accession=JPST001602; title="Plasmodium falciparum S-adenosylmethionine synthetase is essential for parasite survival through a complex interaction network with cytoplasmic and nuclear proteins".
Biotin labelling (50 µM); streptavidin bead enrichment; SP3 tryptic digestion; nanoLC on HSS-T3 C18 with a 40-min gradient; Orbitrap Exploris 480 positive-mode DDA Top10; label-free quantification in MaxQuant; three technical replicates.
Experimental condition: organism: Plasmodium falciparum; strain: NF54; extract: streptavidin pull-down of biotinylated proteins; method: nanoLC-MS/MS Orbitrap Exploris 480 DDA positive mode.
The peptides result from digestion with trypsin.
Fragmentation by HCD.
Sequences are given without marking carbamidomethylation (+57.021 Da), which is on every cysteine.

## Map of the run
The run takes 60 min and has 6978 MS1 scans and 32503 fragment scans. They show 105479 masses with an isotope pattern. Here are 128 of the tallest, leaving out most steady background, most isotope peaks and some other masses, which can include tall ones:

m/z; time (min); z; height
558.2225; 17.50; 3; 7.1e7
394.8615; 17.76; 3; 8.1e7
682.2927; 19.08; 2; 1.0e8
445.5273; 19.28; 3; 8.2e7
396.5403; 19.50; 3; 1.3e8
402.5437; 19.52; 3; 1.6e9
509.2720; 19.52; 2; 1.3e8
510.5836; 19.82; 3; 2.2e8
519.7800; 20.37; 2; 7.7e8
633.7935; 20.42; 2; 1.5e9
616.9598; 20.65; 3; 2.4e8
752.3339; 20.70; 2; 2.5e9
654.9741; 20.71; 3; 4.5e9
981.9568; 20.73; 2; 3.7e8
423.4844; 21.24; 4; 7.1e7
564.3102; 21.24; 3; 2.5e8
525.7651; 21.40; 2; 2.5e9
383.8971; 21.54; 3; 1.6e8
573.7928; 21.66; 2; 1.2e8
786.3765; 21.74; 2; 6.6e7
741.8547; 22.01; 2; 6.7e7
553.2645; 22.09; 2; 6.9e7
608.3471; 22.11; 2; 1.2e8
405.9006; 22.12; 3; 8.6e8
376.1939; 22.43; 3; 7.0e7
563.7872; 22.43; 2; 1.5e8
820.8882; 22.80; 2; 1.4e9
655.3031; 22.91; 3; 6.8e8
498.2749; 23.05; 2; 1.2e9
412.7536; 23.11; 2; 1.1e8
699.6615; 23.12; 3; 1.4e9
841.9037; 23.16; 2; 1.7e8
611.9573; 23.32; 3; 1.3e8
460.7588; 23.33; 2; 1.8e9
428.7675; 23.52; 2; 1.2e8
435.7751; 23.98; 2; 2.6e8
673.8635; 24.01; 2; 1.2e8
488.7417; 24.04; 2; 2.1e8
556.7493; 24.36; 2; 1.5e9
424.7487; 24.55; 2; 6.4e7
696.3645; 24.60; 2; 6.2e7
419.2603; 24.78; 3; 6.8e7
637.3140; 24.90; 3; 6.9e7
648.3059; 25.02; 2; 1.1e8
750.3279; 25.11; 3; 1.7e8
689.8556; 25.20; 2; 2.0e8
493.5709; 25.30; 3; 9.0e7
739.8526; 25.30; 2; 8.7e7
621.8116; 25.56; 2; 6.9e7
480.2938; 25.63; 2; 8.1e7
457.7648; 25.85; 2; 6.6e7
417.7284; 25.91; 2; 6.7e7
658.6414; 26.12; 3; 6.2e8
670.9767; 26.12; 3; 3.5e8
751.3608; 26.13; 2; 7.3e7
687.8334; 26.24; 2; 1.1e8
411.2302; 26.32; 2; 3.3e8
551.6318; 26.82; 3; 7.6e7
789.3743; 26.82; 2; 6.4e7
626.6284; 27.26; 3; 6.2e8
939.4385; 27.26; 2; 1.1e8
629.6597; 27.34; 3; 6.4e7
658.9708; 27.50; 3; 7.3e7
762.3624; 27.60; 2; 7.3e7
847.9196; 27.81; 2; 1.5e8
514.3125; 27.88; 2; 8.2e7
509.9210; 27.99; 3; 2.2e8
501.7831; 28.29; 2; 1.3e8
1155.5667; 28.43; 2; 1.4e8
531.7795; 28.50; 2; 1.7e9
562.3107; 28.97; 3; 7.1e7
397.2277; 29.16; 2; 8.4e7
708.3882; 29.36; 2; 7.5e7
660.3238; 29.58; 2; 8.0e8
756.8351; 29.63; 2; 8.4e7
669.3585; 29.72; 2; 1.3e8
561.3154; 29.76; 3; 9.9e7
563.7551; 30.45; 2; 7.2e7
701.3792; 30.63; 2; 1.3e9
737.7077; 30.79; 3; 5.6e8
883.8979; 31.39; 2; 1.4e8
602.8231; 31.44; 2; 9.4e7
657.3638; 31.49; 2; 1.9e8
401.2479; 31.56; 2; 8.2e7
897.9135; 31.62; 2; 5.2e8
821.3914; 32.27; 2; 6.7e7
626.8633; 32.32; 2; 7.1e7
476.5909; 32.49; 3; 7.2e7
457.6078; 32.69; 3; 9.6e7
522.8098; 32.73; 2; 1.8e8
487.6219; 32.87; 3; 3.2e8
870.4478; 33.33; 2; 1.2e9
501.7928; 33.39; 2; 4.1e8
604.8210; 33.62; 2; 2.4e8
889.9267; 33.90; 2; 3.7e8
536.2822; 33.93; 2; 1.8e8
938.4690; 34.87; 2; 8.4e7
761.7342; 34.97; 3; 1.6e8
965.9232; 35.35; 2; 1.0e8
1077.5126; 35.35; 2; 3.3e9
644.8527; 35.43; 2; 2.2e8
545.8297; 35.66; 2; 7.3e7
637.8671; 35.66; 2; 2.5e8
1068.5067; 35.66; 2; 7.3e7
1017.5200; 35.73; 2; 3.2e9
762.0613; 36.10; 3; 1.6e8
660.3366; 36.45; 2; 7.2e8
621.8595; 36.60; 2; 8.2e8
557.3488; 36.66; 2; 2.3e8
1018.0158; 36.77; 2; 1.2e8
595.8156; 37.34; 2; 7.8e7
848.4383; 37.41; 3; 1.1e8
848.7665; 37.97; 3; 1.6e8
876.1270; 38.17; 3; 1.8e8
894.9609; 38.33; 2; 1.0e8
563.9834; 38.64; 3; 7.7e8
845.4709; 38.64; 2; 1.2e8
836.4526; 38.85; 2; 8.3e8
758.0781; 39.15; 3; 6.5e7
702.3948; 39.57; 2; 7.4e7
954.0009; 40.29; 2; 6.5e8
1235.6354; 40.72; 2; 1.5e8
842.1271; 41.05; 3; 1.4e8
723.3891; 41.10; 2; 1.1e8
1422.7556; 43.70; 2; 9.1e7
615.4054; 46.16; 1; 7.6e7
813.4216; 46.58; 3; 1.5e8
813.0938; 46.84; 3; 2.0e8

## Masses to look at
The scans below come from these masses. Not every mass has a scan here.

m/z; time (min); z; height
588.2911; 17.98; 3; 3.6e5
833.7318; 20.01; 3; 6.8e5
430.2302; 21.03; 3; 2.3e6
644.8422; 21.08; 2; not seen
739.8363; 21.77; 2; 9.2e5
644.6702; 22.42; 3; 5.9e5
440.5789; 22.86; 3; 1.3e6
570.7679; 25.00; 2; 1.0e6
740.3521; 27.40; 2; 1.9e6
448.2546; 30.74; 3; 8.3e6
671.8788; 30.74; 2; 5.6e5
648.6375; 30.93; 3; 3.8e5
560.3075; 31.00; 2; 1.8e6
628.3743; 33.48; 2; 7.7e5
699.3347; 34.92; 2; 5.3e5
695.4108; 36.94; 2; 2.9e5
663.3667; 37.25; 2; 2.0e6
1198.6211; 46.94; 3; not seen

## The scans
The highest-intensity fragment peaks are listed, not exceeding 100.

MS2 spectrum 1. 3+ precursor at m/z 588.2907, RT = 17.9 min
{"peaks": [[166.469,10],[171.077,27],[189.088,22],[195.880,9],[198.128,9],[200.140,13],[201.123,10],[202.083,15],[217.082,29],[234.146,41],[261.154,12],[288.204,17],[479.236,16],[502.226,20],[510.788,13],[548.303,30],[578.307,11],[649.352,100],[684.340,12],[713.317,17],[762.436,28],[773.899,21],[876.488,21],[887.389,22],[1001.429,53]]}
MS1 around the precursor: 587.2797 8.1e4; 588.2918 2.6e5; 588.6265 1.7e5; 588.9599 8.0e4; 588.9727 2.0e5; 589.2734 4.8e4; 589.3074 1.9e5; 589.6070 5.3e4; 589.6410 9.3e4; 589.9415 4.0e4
Peptide matches:
1) TDERPNSSNITSNISK: 99%
Marked peaks:
ion	m/z
y2 +SK	234.146
y5 +SNI	548.303
y6 +T	649.352
y7 +I	762.436
y8 +N	876.488
y14^2+	773.899
b2 +TD	217.082
b4 +ER	502.226
b6 +PN	713.317
b8 +SS	887.389
b9 +N	1001.429
a2	189.088
int IS	201.123
int NS	202.083

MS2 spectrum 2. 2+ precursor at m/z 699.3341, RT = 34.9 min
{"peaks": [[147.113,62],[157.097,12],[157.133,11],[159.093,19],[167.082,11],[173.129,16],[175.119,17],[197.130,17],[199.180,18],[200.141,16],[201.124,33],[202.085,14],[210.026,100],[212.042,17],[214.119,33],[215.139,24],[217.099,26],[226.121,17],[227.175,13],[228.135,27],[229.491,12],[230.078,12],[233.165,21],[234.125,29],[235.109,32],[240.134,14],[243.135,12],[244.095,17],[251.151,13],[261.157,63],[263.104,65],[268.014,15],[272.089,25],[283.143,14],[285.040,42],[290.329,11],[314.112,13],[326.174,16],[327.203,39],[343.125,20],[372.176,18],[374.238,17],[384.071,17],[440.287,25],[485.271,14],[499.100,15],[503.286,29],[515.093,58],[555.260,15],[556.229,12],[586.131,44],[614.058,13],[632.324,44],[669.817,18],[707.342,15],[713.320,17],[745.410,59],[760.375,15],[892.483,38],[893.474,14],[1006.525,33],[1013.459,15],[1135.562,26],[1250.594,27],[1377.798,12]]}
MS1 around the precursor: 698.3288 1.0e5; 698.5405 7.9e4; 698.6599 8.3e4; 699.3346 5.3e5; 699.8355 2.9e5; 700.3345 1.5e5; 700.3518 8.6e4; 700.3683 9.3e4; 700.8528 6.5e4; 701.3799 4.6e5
Peptide matches:
1) FDENFLEELNK: 99%
Marked peaks:
ion	m/z
y1 +K	147.113
y2 +N	261.157
y3 +L	374.238
y4 +E	503.286
y5 +E	632.324
y6 +L	745.410
y7 +F	892.483
y8 +N	1006.525
y9 +E	1135.562
y10 +D	1250.594
b2 +FD	263.104
y4-H2O	485.271
a2	235.109
int LEE	372.176

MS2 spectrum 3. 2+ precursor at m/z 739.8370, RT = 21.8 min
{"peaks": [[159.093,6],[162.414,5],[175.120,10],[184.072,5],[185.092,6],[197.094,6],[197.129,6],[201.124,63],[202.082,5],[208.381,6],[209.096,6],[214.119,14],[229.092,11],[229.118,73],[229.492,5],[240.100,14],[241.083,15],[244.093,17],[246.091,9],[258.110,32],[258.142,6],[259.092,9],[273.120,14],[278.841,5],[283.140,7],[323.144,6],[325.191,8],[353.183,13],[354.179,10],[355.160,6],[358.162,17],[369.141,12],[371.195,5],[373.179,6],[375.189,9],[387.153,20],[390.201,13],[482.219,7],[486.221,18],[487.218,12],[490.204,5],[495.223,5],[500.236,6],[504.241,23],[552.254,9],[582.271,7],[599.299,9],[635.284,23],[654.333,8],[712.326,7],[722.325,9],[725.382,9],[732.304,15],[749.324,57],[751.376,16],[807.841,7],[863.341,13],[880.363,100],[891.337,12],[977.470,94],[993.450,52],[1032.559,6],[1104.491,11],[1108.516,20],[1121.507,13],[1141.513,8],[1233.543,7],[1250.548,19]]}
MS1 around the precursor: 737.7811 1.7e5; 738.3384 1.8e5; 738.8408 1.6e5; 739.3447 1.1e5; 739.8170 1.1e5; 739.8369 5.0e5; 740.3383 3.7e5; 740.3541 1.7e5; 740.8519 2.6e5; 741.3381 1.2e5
Peptide matches:
1) VEEQIMNMNNEK: 99%
Marked peaks:
ion	m/z
y3 +NEK	390.201
y4 +N	504.241
y5 +M	635.284
y6 +N	749.324
y7 +M	880.363
y8 +I	993.450
y9 +Q	1121.507
y10 +E	1250.548
b2 +VE	229.118
b3 +E	358.162
b4 +Q	486.221
b5 +I	599.299
y2-H2O	258.142
y4-NH3	487.218
y6-NH3	732.304
y7-NH3	863.341
y9-NH3	1104.491
y9-H2O^2+	552.254
b5-NH3	582.271
b6-H2O	712.326
a2	201.124
int NN	229.092
int EQ-H2O	240.100
int EE-H2O	241.083
int NE	244.093
int MN	246.091
int EQ	258.110
int EE	259.092
int EQI-H2O	353.183
int EEQ-H2O	369.141
int EQI	371.195
int EEQ	387.153
int EEQI	500.236

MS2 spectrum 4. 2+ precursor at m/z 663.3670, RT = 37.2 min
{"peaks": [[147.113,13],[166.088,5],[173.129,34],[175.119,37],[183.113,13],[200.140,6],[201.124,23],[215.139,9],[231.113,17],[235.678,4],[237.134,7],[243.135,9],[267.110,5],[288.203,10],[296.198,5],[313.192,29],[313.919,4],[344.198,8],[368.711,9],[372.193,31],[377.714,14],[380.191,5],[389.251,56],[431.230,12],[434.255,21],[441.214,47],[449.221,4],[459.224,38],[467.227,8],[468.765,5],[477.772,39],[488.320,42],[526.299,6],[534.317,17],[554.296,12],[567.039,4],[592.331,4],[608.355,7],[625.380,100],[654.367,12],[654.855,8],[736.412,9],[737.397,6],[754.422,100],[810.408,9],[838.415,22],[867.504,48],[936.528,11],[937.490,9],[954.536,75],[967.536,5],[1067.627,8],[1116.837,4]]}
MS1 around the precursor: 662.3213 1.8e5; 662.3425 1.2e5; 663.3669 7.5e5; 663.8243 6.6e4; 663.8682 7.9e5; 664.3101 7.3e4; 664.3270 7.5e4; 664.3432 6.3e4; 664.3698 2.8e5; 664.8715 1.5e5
Peptide matches:
1) (-17.03)-QFLSLEHVTIR: 99%
Marked peaks:
ion	m/z
y1 +R	175.119
y2 +I	288.203
y3 +T	389.251
y4 +V	488.320
y5 +H	625.380
y5^2+	313.192
y6 +E	754.422
y6^2+	377.714
y7 +L	867.504
y7^2+	434.255
y8 +S	954.536
y8^2+	477.772
y9 +L	1067.627
y9^2+	534.317
b3 +(-17.03)-QFL	372.193
b4 +S	459.224
b7 +LEH	838.415
y5-NH3	608.355
y6-H2O	736.412
y6-NH3	737.397
y6-H2O^2+	368.711
y8-H2O	936.528
y8-H2O^2+	468.765
b4-H2O	441.214
b5-H2O	554.296
a2	231.113
a3	344.198
a4	431.230
prec-H2O^2+	654.367
prec-NH3^2+	654.855
int LS-CO	173.129
int LS-H2O	183.113
int LS	201.124
int TI	215.139
int HV	237.134
int LE	243.135
int EH	267.110
int LEH	380.191
int SLEH	467.227

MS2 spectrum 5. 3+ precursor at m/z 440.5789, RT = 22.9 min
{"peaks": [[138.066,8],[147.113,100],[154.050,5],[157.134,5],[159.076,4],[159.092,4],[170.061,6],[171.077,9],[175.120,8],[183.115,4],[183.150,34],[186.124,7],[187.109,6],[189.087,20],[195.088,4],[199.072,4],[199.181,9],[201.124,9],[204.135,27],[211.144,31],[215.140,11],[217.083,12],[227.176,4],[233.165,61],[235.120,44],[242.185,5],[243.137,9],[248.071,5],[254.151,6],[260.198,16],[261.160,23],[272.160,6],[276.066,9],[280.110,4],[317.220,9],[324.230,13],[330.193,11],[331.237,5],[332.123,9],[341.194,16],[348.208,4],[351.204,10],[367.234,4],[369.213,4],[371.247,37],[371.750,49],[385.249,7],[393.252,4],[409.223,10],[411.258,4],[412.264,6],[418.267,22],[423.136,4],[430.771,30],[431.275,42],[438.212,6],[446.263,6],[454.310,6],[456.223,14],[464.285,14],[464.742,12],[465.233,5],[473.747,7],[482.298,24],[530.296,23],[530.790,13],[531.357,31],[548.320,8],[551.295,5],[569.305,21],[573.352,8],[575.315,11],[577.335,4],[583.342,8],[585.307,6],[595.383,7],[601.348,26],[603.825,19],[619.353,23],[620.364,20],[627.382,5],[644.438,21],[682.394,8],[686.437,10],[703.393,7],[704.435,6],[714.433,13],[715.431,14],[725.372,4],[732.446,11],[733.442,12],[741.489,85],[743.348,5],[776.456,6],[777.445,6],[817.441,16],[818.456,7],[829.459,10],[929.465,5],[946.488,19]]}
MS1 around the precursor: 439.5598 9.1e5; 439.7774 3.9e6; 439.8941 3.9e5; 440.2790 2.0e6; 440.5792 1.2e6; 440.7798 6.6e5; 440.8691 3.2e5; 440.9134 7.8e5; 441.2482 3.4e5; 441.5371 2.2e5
Peptide matches:
1) IFLENKEEIGK: 99%
Marked peaks:
ion	m/z
y1 +K	147.113
y2 +G	204.135
y3 +I	317.220
y4 +E	446.263
y6 +KE	703.393
y7 +N	817.441
y7^2+	409.223
y8 +E	946.488
y8^2+	473.747
y9^2+ +L	530.296
y10^2+ +F	603.825
b2 +IF	261.160
y2-H2O	186.124
y2-NH3	187.109
y8-NH3	929.465
y8-H2O^2+	464.742
y8-NH3^2+	465.233
a2	233.165
Likely also present: HPIISALK, 2+, precursor 439.78. Ions: b2 235.120, y2 260.198, y3 331.237, y4 418.267, b5 548.320, y6 644.438, b7 732.446, y7 741.489

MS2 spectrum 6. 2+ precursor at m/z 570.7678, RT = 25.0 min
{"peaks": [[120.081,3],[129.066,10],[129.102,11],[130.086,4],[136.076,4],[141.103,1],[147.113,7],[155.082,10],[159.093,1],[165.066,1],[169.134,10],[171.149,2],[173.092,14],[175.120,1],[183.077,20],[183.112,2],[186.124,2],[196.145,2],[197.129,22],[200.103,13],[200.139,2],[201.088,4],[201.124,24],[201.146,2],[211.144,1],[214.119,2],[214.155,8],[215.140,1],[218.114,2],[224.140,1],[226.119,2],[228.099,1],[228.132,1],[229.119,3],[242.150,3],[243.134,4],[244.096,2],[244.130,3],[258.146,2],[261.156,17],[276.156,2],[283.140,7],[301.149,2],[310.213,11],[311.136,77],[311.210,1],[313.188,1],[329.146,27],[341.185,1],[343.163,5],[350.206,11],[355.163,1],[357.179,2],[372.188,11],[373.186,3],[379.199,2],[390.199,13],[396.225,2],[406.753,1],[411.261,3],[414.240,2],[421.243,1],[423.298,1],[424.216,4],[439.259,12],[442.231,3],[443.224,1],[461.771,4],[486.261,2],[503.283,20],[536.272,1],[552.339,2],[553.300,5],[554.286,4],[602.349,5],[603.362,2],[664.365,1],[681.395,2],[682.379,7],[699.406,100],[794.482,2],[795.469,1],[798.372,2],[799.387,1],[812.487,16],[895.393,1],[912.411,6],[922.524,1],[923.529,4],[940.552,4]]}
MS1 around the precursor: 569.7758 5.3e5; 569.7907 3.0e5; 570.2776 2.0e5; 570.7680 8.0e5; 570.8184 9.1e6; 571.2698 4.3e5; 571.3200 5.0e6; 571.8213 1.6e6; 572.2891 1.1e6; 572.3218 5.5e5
Peptide matches:
1) DINVEMYEK: 60%
Marked peaks:
ion	m/z
y1 +K	147.113
y2 +E	276.156
y6	798.372
y7 +N	912.411
b2 +DI	229.119
b3 +N	343.163
b4 +V	442.231
y1-H2O	129.102
y1-NH3	130.086
y2-H2O	258.146
y7-NH3	895.393
b4-H2O	424.216
a2	201.124
imm. Y	136.076
Likely also present: EAQLPVIENK, 2+, precursor 570.82. Ions: b2 201.088, y2 261.156, b3 329.146, y3 390.199, y4 503.283, y5 602.349, y6 699.406, y7 812.487, y8 940.552

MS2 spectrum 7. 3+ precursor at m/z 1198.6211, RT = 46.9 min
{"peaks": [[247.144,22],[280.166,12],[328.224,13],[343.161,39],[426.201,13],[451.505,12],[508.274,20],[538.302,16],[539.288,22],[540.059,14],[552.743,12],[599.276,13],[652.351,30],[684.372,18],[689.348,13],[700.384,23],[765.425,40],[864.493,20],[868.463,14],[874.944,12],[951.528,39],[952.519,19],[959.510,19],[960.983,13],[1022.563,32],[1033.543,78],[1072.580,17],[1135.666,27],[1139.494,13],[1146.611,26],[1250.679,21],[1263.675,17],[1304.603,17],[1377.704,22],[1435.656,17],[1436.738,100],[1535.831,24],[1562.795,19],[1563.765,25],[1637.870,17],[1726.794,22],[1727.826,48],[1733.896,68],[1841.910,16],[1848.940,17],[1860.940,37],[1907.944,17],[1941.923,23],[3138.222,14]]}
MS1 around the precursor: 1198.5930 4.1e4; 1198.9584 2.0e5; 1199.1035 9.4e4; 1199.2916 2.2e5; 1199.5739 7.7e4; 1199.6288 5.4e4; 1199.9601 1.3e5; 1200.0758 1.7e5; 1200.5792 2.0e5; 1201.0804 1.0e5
Peptide matches:
1) EVVQQISLHDIDLANANPTVGEDLASVLNSYLR: 90%
Marked peaks:
ion	m/z
y4	538.302
y5 +N	652.351
y6 +L	765.425
y7 +V	864.493
y8 +S	951.528
y9 +A	1022.563
y10 +L	1135.666
y11 +D	1250.679
y13 +GE	1436.738
y14 +V	1535.831
y16 +PT	1733.896
b12	1377.704
b12^2+	689.348
b17	1860.940
b30-NH3^2+	1563.765

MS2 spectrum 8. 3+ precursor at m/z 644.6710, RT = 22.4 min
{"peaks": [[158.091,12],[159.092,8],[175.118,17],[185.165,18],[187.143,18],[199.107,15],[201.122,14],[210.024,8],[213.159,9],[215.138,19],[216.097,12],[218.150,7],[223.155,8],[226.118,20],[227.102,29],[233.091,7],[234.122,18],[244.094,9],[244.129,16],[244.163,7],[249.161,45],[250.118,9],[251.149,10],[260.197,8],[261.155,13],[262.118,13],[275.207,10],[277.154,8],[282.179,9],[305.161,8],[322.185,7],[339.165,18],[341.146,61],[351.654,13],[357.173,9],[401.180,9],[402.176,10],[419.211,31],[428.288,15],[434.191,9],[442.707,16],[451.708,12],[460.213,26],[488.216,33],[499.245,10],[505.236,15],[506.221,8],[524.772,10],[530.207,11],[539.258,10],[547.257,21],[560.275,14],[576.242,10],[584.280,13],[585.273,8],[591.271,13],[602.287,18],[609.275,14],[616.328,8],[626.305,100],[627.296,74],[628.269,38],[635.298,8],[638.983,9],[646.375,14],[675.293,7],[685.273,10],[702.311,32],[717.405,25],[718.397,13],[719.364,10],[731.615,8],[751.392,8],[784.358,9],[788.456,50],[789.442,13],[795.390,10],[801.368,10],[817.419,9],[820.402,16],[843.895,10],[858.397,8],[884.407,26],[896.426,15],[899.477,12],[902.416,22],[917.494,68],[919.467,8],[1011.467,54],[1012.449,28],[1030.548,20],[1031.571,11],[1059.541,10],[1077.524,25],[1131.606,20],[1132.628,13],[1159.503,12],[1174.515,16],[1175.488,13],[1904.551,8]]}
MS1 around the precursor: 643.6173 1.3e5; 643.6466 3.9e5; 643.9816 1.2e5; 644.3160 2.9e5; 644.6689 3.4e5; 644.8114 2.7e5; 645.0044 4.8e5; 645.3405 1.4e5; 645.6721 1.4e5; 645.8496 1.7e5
Peptide matches:
1) DKTNDQVTIEAAEEIKK: 99%
Marked peaks:
ion	m/z
y2 +KK	275.207
y5 +EEI	646.375
y6 +A	717.405
y7 +A	788.456
y8 +E	917.494
y10 +TI	1131.606
b2 +DK	244.129
b6	702.311
b6^2+	351.654
b7 +V	801.368
b8 +T	902.416
b8^2+	451.708
y8-H2O	899.477
b2-H2O	226.118
b2-NH3	227.102
b6-NH3	685.273
b7-NH3	784.358
b8-H2O	884.407
b8-H2O^2+	442.707
b9-H2O^2+	499.245
b12-NH3^2+	635.298
b15-H2O^2+	820.402
prec-NH3^3+	638.983

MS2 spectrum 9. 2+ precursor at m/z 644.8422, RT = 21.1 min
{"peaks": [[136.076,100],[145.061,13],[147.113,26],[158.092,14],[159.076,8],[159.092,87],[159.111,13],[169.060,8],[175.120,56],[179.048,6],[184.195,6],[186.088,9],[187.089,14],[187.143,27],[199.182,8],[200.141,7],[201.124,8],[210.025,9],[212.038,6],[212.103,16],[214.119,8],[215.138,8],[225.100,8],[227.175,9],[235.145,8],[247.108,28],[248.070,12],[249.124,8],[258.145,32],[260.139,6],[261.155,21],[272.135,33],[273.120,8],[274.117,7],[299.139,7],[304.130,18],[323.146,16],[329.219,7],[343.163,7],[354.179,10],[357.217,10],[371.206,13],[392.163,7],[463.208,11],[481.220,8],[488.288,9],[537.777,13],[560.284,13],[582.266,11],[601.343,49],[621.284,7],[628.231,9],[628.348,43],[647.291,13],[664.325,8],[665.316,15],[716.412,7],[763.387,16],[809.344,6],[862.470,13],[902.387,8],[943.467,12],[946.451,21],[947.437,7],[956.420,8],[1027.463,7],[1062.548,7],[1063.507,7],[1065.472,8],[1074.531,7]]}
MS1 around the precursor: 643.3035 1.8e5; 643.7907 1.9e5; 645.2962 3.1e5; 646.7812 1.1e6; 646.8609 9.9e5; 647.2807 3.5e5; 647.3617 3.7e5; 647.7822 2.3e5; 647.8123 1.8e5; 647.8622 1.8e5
Peptide matches:
1) TLKDDIDNINK: 90%
Marked peaks:
ion	m/z
y1 +K	147.113
y2 +N	261.155
y4 +NI	488.288
y8	946.451
y9 +K	1074.531
y9^2+	537.777
b2 +TL	215.138
y3-NH3	357.217
a2	187.143

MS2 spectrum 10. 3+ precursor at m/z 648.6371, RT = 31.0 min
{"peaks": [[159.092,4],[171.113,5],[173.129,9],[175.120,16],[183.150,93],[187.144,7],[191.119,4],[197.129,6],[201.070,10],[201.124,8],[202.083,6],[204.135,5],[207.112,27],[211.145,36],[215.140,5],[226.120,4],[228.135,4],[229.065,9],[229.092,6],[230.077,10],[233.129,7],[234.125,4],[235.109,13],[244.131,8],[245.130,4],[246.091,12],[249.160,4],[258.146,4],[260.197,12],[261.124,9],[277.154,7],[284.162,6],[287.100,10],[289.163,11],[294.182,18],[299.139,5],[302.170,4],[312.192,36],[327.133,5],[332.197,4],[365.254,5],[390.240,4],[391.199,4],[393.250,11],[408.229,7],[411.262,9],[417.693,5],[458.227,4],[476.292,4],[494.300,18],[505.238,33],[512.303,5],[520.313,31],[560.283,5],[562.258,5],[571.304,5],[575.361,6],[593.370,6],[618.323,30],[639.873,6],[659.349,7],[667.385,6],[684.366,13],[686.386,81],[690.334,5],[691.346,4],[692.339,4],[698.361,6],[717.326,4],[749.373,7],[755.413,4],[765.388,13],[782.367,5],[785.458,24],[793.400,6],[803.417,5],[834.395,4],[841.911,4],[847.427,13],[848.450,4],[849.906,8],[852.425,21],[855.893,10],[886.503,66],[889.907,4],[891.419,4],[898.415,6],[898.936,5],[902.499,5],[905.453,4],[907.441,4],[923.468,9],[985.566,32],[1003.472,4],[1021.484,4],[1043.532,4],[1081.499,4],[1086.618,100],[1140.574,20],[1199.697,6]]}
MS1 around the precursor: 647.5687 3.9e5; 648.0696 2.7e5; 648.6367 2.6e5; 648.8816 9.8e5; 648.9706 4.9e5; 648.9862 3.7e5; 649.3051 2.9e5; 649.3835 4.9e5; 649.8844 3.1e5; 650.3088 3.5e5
Peptide matches:
1) MNNSNDKPDNFFPYIK: 90%
Marked peaks:
ion	m/z
y2 +IK	260.197
y4 +PY	520.313
y5 +F	667.385
y9	1140.574
y12^2+ +NDK	749.373
y14^2+ +NS	849.906
b2 +MN	246.091
y15-NH3^2+	898.415
b2-NH3	229.065

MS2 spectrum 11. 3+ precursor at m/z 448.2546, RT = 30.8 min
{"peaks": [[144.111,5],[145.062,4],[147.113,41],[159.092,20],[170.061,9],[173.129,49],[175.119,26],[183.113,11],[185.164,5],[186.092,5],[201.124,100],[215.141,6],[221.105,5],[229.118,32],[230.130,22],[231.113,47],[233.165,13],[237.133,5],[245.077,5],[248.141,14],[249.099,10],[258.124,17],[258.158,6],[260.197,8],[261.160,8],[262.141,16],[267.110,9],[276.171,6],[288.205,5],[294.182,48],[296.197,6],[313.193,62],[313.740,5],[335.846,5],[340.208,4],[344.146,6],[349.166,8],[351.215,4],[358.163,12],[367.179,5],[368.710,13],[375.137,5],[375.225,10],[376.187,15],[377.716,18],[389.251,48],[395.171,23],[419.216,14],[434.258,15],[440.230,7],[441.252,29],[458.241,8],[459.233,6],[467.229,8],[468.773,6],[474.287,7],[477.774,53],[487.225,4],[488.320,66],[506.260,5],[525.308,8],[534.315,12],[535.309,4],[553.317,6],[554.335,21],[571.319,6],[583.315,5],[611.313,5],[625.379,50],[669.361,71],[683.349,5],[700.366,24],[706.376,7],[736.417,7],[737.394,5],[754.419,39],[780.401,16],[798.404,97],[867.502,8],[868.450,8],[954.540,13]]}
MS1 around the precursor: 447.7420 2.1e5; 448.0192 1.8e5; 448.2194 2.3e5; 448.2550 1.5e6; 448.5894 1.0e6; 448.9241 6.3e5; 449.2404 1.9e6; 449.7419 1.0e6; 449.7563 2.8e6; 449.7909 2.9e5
Against scan 4, the neutral mass is about 17.02 Da heavier. The peaks in common include scan 4's y5^2+, y6, y6^2+, y7, y7^2+, y8, y8^2+ and y9^2+.
Peptide matches:
1) QFLSLEHVTIR: 99%
Marked peaks:
ion	m/z
y1 +R	175.119
y2 +I	288.205
y3 +T	389.251
y4 +V	488.320
y5 +H	625.379
y5^2+	313.193
y6 +E	754.419
y6^2+	377.716
y7 +L	867.502
y7^2+	434.258
y8 +S	954.540
y8^2+	477.774
y9^2+ +L	534.315
y6-H2O	736.417
y6-NH3	737.394
y6-H2O^2+	368.710
y8-H2O^2+	468.773
y9-H2O^2+	525.308
b2-H2O	258.124
b4-H2O	458.241
b5-H2O	571.319
b6-H2O	700.366
b7-H2O^2+	419.216
a2	248.141
int SLEH	467.229

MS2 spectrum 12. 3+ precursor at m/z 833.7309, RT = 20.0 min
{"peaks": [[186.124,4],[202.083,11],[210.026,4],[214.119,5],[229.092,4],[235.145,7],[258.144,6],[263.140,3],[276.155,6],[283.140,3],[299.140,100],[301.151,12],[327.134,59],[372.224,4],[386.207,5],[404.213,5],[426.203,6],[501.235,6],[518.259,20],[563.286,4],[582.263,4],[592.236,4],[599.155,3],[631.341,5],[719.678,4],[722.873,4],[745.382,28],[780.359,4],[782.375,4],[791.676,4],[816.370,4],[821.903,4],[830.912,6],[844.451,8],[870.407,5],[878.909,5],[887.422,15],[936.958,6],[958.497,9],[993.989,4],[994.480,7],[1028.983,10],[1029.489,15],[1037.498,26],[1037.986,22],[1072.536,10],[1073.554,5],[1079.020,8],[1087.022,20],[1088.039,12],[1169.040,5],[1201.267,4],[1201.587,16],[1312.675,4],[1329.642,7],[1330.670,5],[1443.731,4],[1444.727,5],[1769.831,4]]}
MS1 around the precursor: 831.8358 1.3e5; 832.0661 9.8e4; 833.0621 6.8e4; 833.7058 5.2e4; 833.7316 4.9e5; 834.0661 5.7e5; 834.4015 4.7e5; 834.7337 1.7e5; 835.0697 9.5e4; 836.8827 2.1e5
Peptide matches:
1) YYVSNVNTDNKENNVNINQEK: 99%
Marked peaks:
ion	m/z
y2 +EK	276.155
y3 +Q	404.213
y4 +N	518.259
y5 +I	631.341
y6 +N	745.382
y7 +V	844.451
y8 +N	958.497
y9 +N	1072.536
y10 +E	1201.587
y12 +NK	1443.731
y15^2+ +NTD	887.422
y16^2+ +V	936.958
y17^2+ +N	993.989
y18^2+ +S	1037.498
y19^2+ +V	1087.022
b2 +YY	327.134
b3 +V	426.203
y2-H2O	258.144
y3-H2O	386.207
y4-NH3	501.235
y14-NH3^2+	821.903
y15-NH3^2+	878.909
y18-NH3^2+	1028.983
a2	299.140
int NV-CO	186.124
int SN	202.083
int NV	214.119
int NN	229.092
int YV-CO	235.145
int YV	263.140
int VSN-H2O	283.140
int VSN	301.151
y18-NH3^2+ isotope	1029.489
y12 isotope	1444.727

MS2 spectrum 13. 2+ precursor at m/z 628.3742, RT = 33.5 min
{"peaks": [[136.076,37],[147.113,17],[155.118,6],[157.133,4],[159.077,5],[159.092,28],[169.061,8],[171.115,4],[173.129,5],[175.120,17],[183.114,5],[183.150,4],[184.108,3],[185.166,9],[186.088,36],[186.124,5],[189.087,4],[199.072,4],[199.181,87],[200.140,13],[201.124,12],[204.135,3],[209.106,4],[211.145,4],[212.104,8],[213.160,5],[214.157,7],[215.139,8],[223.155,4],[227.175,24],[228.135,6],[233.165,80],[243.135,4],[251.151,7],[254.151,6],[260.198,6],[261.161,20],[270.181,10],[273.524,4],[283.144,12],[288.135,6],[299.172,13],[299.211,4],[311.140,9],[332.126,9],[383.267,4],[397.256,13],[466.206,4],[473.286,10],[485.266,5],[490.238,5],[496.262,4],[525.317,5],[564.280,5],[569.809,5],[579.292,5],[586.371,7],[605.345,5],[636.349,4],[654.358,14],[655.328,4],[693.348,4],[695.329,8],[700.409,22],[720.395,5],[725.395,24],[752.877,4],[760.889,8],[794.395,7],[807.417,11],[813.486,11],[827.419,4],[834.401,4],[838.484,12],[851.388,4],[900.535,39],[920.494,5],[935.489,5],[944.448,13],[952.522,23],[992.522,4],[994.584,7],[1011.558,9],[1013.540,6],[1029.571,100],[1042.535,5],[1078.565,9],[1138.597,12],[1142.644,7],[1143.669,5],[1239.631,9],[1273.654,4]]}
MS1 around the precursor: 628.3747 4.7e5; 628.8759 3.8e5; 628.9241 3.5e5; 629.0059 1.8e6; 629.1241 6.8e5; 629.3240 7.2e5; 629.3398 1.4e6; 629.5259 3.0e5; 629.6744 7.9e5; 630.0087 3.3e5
Peptide matches:
1) IIESLNLNALR: 99%
Marked peaks:
ion	m/z
y1 +R	175.120
y4 +NAL	473.286
y5 +L	586.371
y6 +N	700.409
y7 +L	813.486
y8 +S	900.535
y9 +E	1029.571
y10 +I	1142.644
b2 +II	227.175
y9-H2O	1011.558
a2	199.181
int LNA	299.172
Likely also present: FIGQISTWNLAEQHLK, 3+, precursor 629.01. Ions: y1 147.113, y2 260.198, b2 261.161, y3 397.256, y4 525.317, y5 654.358, y6 725.395, y7 838.484, y8 952.522, y9 1138.597

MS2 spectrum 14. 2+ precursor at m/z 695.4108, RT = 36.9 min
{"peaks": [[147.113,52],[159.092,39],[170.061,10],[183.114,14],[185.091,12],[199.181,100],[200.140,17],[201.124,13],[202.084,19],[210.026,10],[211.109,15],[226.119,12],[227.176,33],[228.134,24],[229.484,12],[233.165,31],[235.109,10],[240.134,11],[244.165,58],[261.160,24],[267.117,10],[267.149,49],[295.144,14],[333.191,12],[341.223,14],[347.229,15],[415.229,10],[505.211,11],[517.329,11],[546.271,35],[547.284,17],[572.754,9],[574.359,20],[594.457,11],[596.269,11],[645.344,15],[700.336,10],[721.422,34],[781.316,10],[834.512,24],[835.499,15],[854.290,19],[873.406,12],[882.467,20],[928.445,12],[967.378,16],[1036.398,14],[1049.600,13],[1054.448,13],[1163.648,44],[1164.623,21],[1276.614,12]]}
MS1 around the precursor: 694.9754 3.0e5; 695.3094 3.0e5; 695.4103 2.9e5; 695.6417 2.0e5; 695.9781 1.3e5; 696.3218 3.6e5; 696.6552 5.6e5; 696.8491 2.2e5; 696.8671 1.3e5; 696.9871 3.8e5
Peptide matches:
1) LINSQLFGGISLK: 99%
Marked peaks:
ion	m/z
y1 +K	147.113
y3 +SL	347.229
y5 +GI	517.329
y6 +G	574.359
y7 +F	721.422
y8 +L	834.512
y10 +SQ	1049.600
y11 +N	1163.648
b2 +LI	227.176
b3 +N	341.223
a2	199.181
int GGI	228.134

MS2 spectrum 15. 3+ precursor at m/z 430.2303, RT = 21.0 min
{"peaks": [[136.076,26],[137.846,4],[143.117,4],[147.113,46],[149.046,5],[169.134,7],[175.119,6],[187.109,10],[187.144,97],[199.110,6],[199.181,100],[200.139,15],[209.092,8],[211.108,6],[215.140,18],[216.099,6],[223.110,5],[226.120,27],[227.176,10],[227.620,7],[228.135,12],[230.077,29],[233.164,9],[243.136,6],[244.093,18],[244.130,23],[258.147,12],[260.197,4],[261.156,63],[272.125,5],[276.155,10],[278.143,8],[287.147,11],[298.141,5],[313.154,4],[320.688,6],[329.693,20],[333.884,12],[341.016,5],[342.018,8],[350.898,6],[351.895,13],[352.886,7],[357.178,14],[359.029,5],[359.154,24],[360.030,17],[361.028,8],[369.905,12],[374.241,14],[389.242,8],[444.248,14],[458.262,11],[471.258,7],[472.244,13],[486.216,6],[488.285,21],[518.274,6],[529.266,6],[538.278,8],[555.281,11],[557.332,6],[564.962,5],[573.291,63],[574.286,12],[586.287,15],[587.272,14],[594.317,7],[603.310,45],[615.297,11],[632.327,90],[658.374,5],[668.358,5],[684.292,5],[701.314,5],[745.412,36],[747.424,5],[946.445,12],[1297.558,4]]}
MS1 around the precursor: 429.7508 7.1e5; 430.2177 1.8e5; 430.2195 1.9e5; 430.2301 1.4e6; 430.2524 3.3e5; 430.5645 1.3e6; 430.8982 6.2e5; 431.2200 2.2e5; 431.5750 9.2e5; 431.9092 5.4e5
Same neutral mass as scan 9, at another charge and at about the same time. Shared peaks include that scan's b2, y1, y2, y4 and y8.
Peptide matches:
1) TLKDDIDNINK: 99%
Marked peaks:
ion	m/z
y1 +K	147.113
y2 +N	261.156
y3 +I	374.241
y4 +N	488.285
y5 +D	603.310
y8 +DDI	946.445
y10^2+ +LK	594.317
b2 +TL	215.140
b4 +KD	458.262
b5 +D	573.291
b5^2+	287.147
y2-NH3	244.130
y4-NH3	471.258
y5-NH3	586.287
y9-NH3^2+	529.266
b5-H2O	555.281
b5-H2O^2+	278.143
b6-H2O	668.358
a2	187.144
int KDD	359.154
int LKDD	472.244

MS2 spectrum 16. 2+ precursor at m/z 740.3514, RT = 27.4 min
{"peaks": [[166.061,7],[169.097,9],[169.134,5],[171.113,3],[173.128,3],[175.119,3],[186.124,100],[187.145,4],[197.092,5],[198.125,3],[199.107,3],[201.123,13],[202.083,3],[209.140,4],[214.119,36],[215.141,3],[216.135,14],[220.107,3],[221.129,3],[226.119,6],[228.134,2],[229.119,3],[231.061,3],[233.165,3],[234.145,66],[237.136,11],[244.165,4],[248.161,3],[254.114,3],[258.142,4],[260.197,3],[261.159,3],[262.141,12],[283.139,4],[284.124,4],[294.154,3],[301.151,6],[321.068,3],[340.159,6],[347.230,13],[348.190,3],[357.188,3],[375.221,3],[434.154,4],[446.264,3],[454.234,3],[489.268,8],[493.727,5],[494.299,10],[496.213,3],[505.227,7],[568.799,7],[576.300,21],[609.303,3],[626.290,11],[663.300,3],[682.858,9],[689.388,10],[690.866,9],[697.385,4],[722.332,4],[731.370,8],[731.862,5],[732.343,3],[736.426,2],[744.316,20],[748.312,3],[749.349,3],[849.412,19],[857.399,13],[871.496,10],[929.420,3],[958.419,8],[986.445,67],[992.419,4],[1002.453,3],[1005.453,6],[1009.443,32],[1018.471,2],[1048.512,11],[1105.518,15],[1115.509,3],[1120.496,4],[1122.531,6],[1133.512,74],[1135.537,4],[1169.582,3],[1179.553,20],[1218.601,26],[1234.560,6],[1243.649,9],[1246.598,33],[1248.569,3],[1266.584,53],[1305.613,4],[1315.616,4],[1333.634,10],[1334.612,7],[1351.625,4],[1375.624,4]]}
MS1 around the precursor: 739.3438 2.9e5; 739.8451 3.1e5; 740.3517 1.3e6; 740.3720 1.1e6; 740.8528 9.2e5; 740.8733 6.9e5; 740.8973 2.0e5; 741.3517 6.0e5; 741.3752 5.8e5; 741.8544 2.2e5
Peptide matches:
1) NVSGLCCLSNIDK: 99%
Marked peaks:
ion	m/z
y2 +DK	262.141
y3 +I	375.221
y4 +N	489.268
y5 +S	576.300
y6 +L	689.388
y7 +C	849.412
y8 +C	1009.443
y8^2+	505.227
y9 +L	1122.531
y10 +G	1179.553
y11 +S	1266.584
b2 +NV	214.119
b3 +S	301.151
y8-NH3	992.419
y11-H2O	1248.569
b2-NH3	197.092
b3-H2O	283.139
b3-NH3	284.124
b4-H2O	340.159
b5-NH3	454.234
a2	186.124
int LCC	434.154
Likely also present: DIDREDIEFISK, 2+, precursor 740.37. Ions: b2 229.119, y2 234.145, y3 347.230, y4 494.299, y6 736.426, b6 744.316, b7 857.399, b8 986.445, b9 1133.512, b10 1246.598, b11 1333.634

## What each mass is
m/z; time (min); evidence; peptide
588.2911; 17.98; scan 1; TDERPNSSNITSNISK
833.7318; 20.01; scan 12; YYVSNVNTDNKENNVNINQEK
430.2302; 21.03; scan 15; TLKDDIDNINK
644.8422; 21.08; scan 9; TLKDDIDNINK
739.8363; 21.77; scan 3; VEEQIMNMNNEK
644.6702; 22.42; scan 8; DKTNDQVTIEAAEEIKK
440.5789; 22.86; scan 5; IFLENKEEIGK
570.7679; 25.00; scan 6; DINVEMYEK (uncertain)
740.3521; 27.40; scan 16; NVSGLCCLSNIDK
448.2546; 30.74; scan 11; QFLSLEHVTIR
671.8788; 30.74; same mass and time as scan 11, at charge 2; QFLSLEHVTIR
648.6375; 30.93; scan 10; MNNSNDKPDNFFPYIK
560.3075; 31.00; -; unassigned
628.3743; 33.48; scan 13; IIESLNLNALR
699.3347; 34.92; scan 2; FDENFLEELNK
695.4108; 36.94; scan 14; LINSQLFGGISLK
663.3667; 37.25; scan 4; (-17.03)-QFLSLEHVTIR
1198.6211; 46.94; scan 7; EVVQQISLHDIDLANANPTVGEDLASVLNSYLR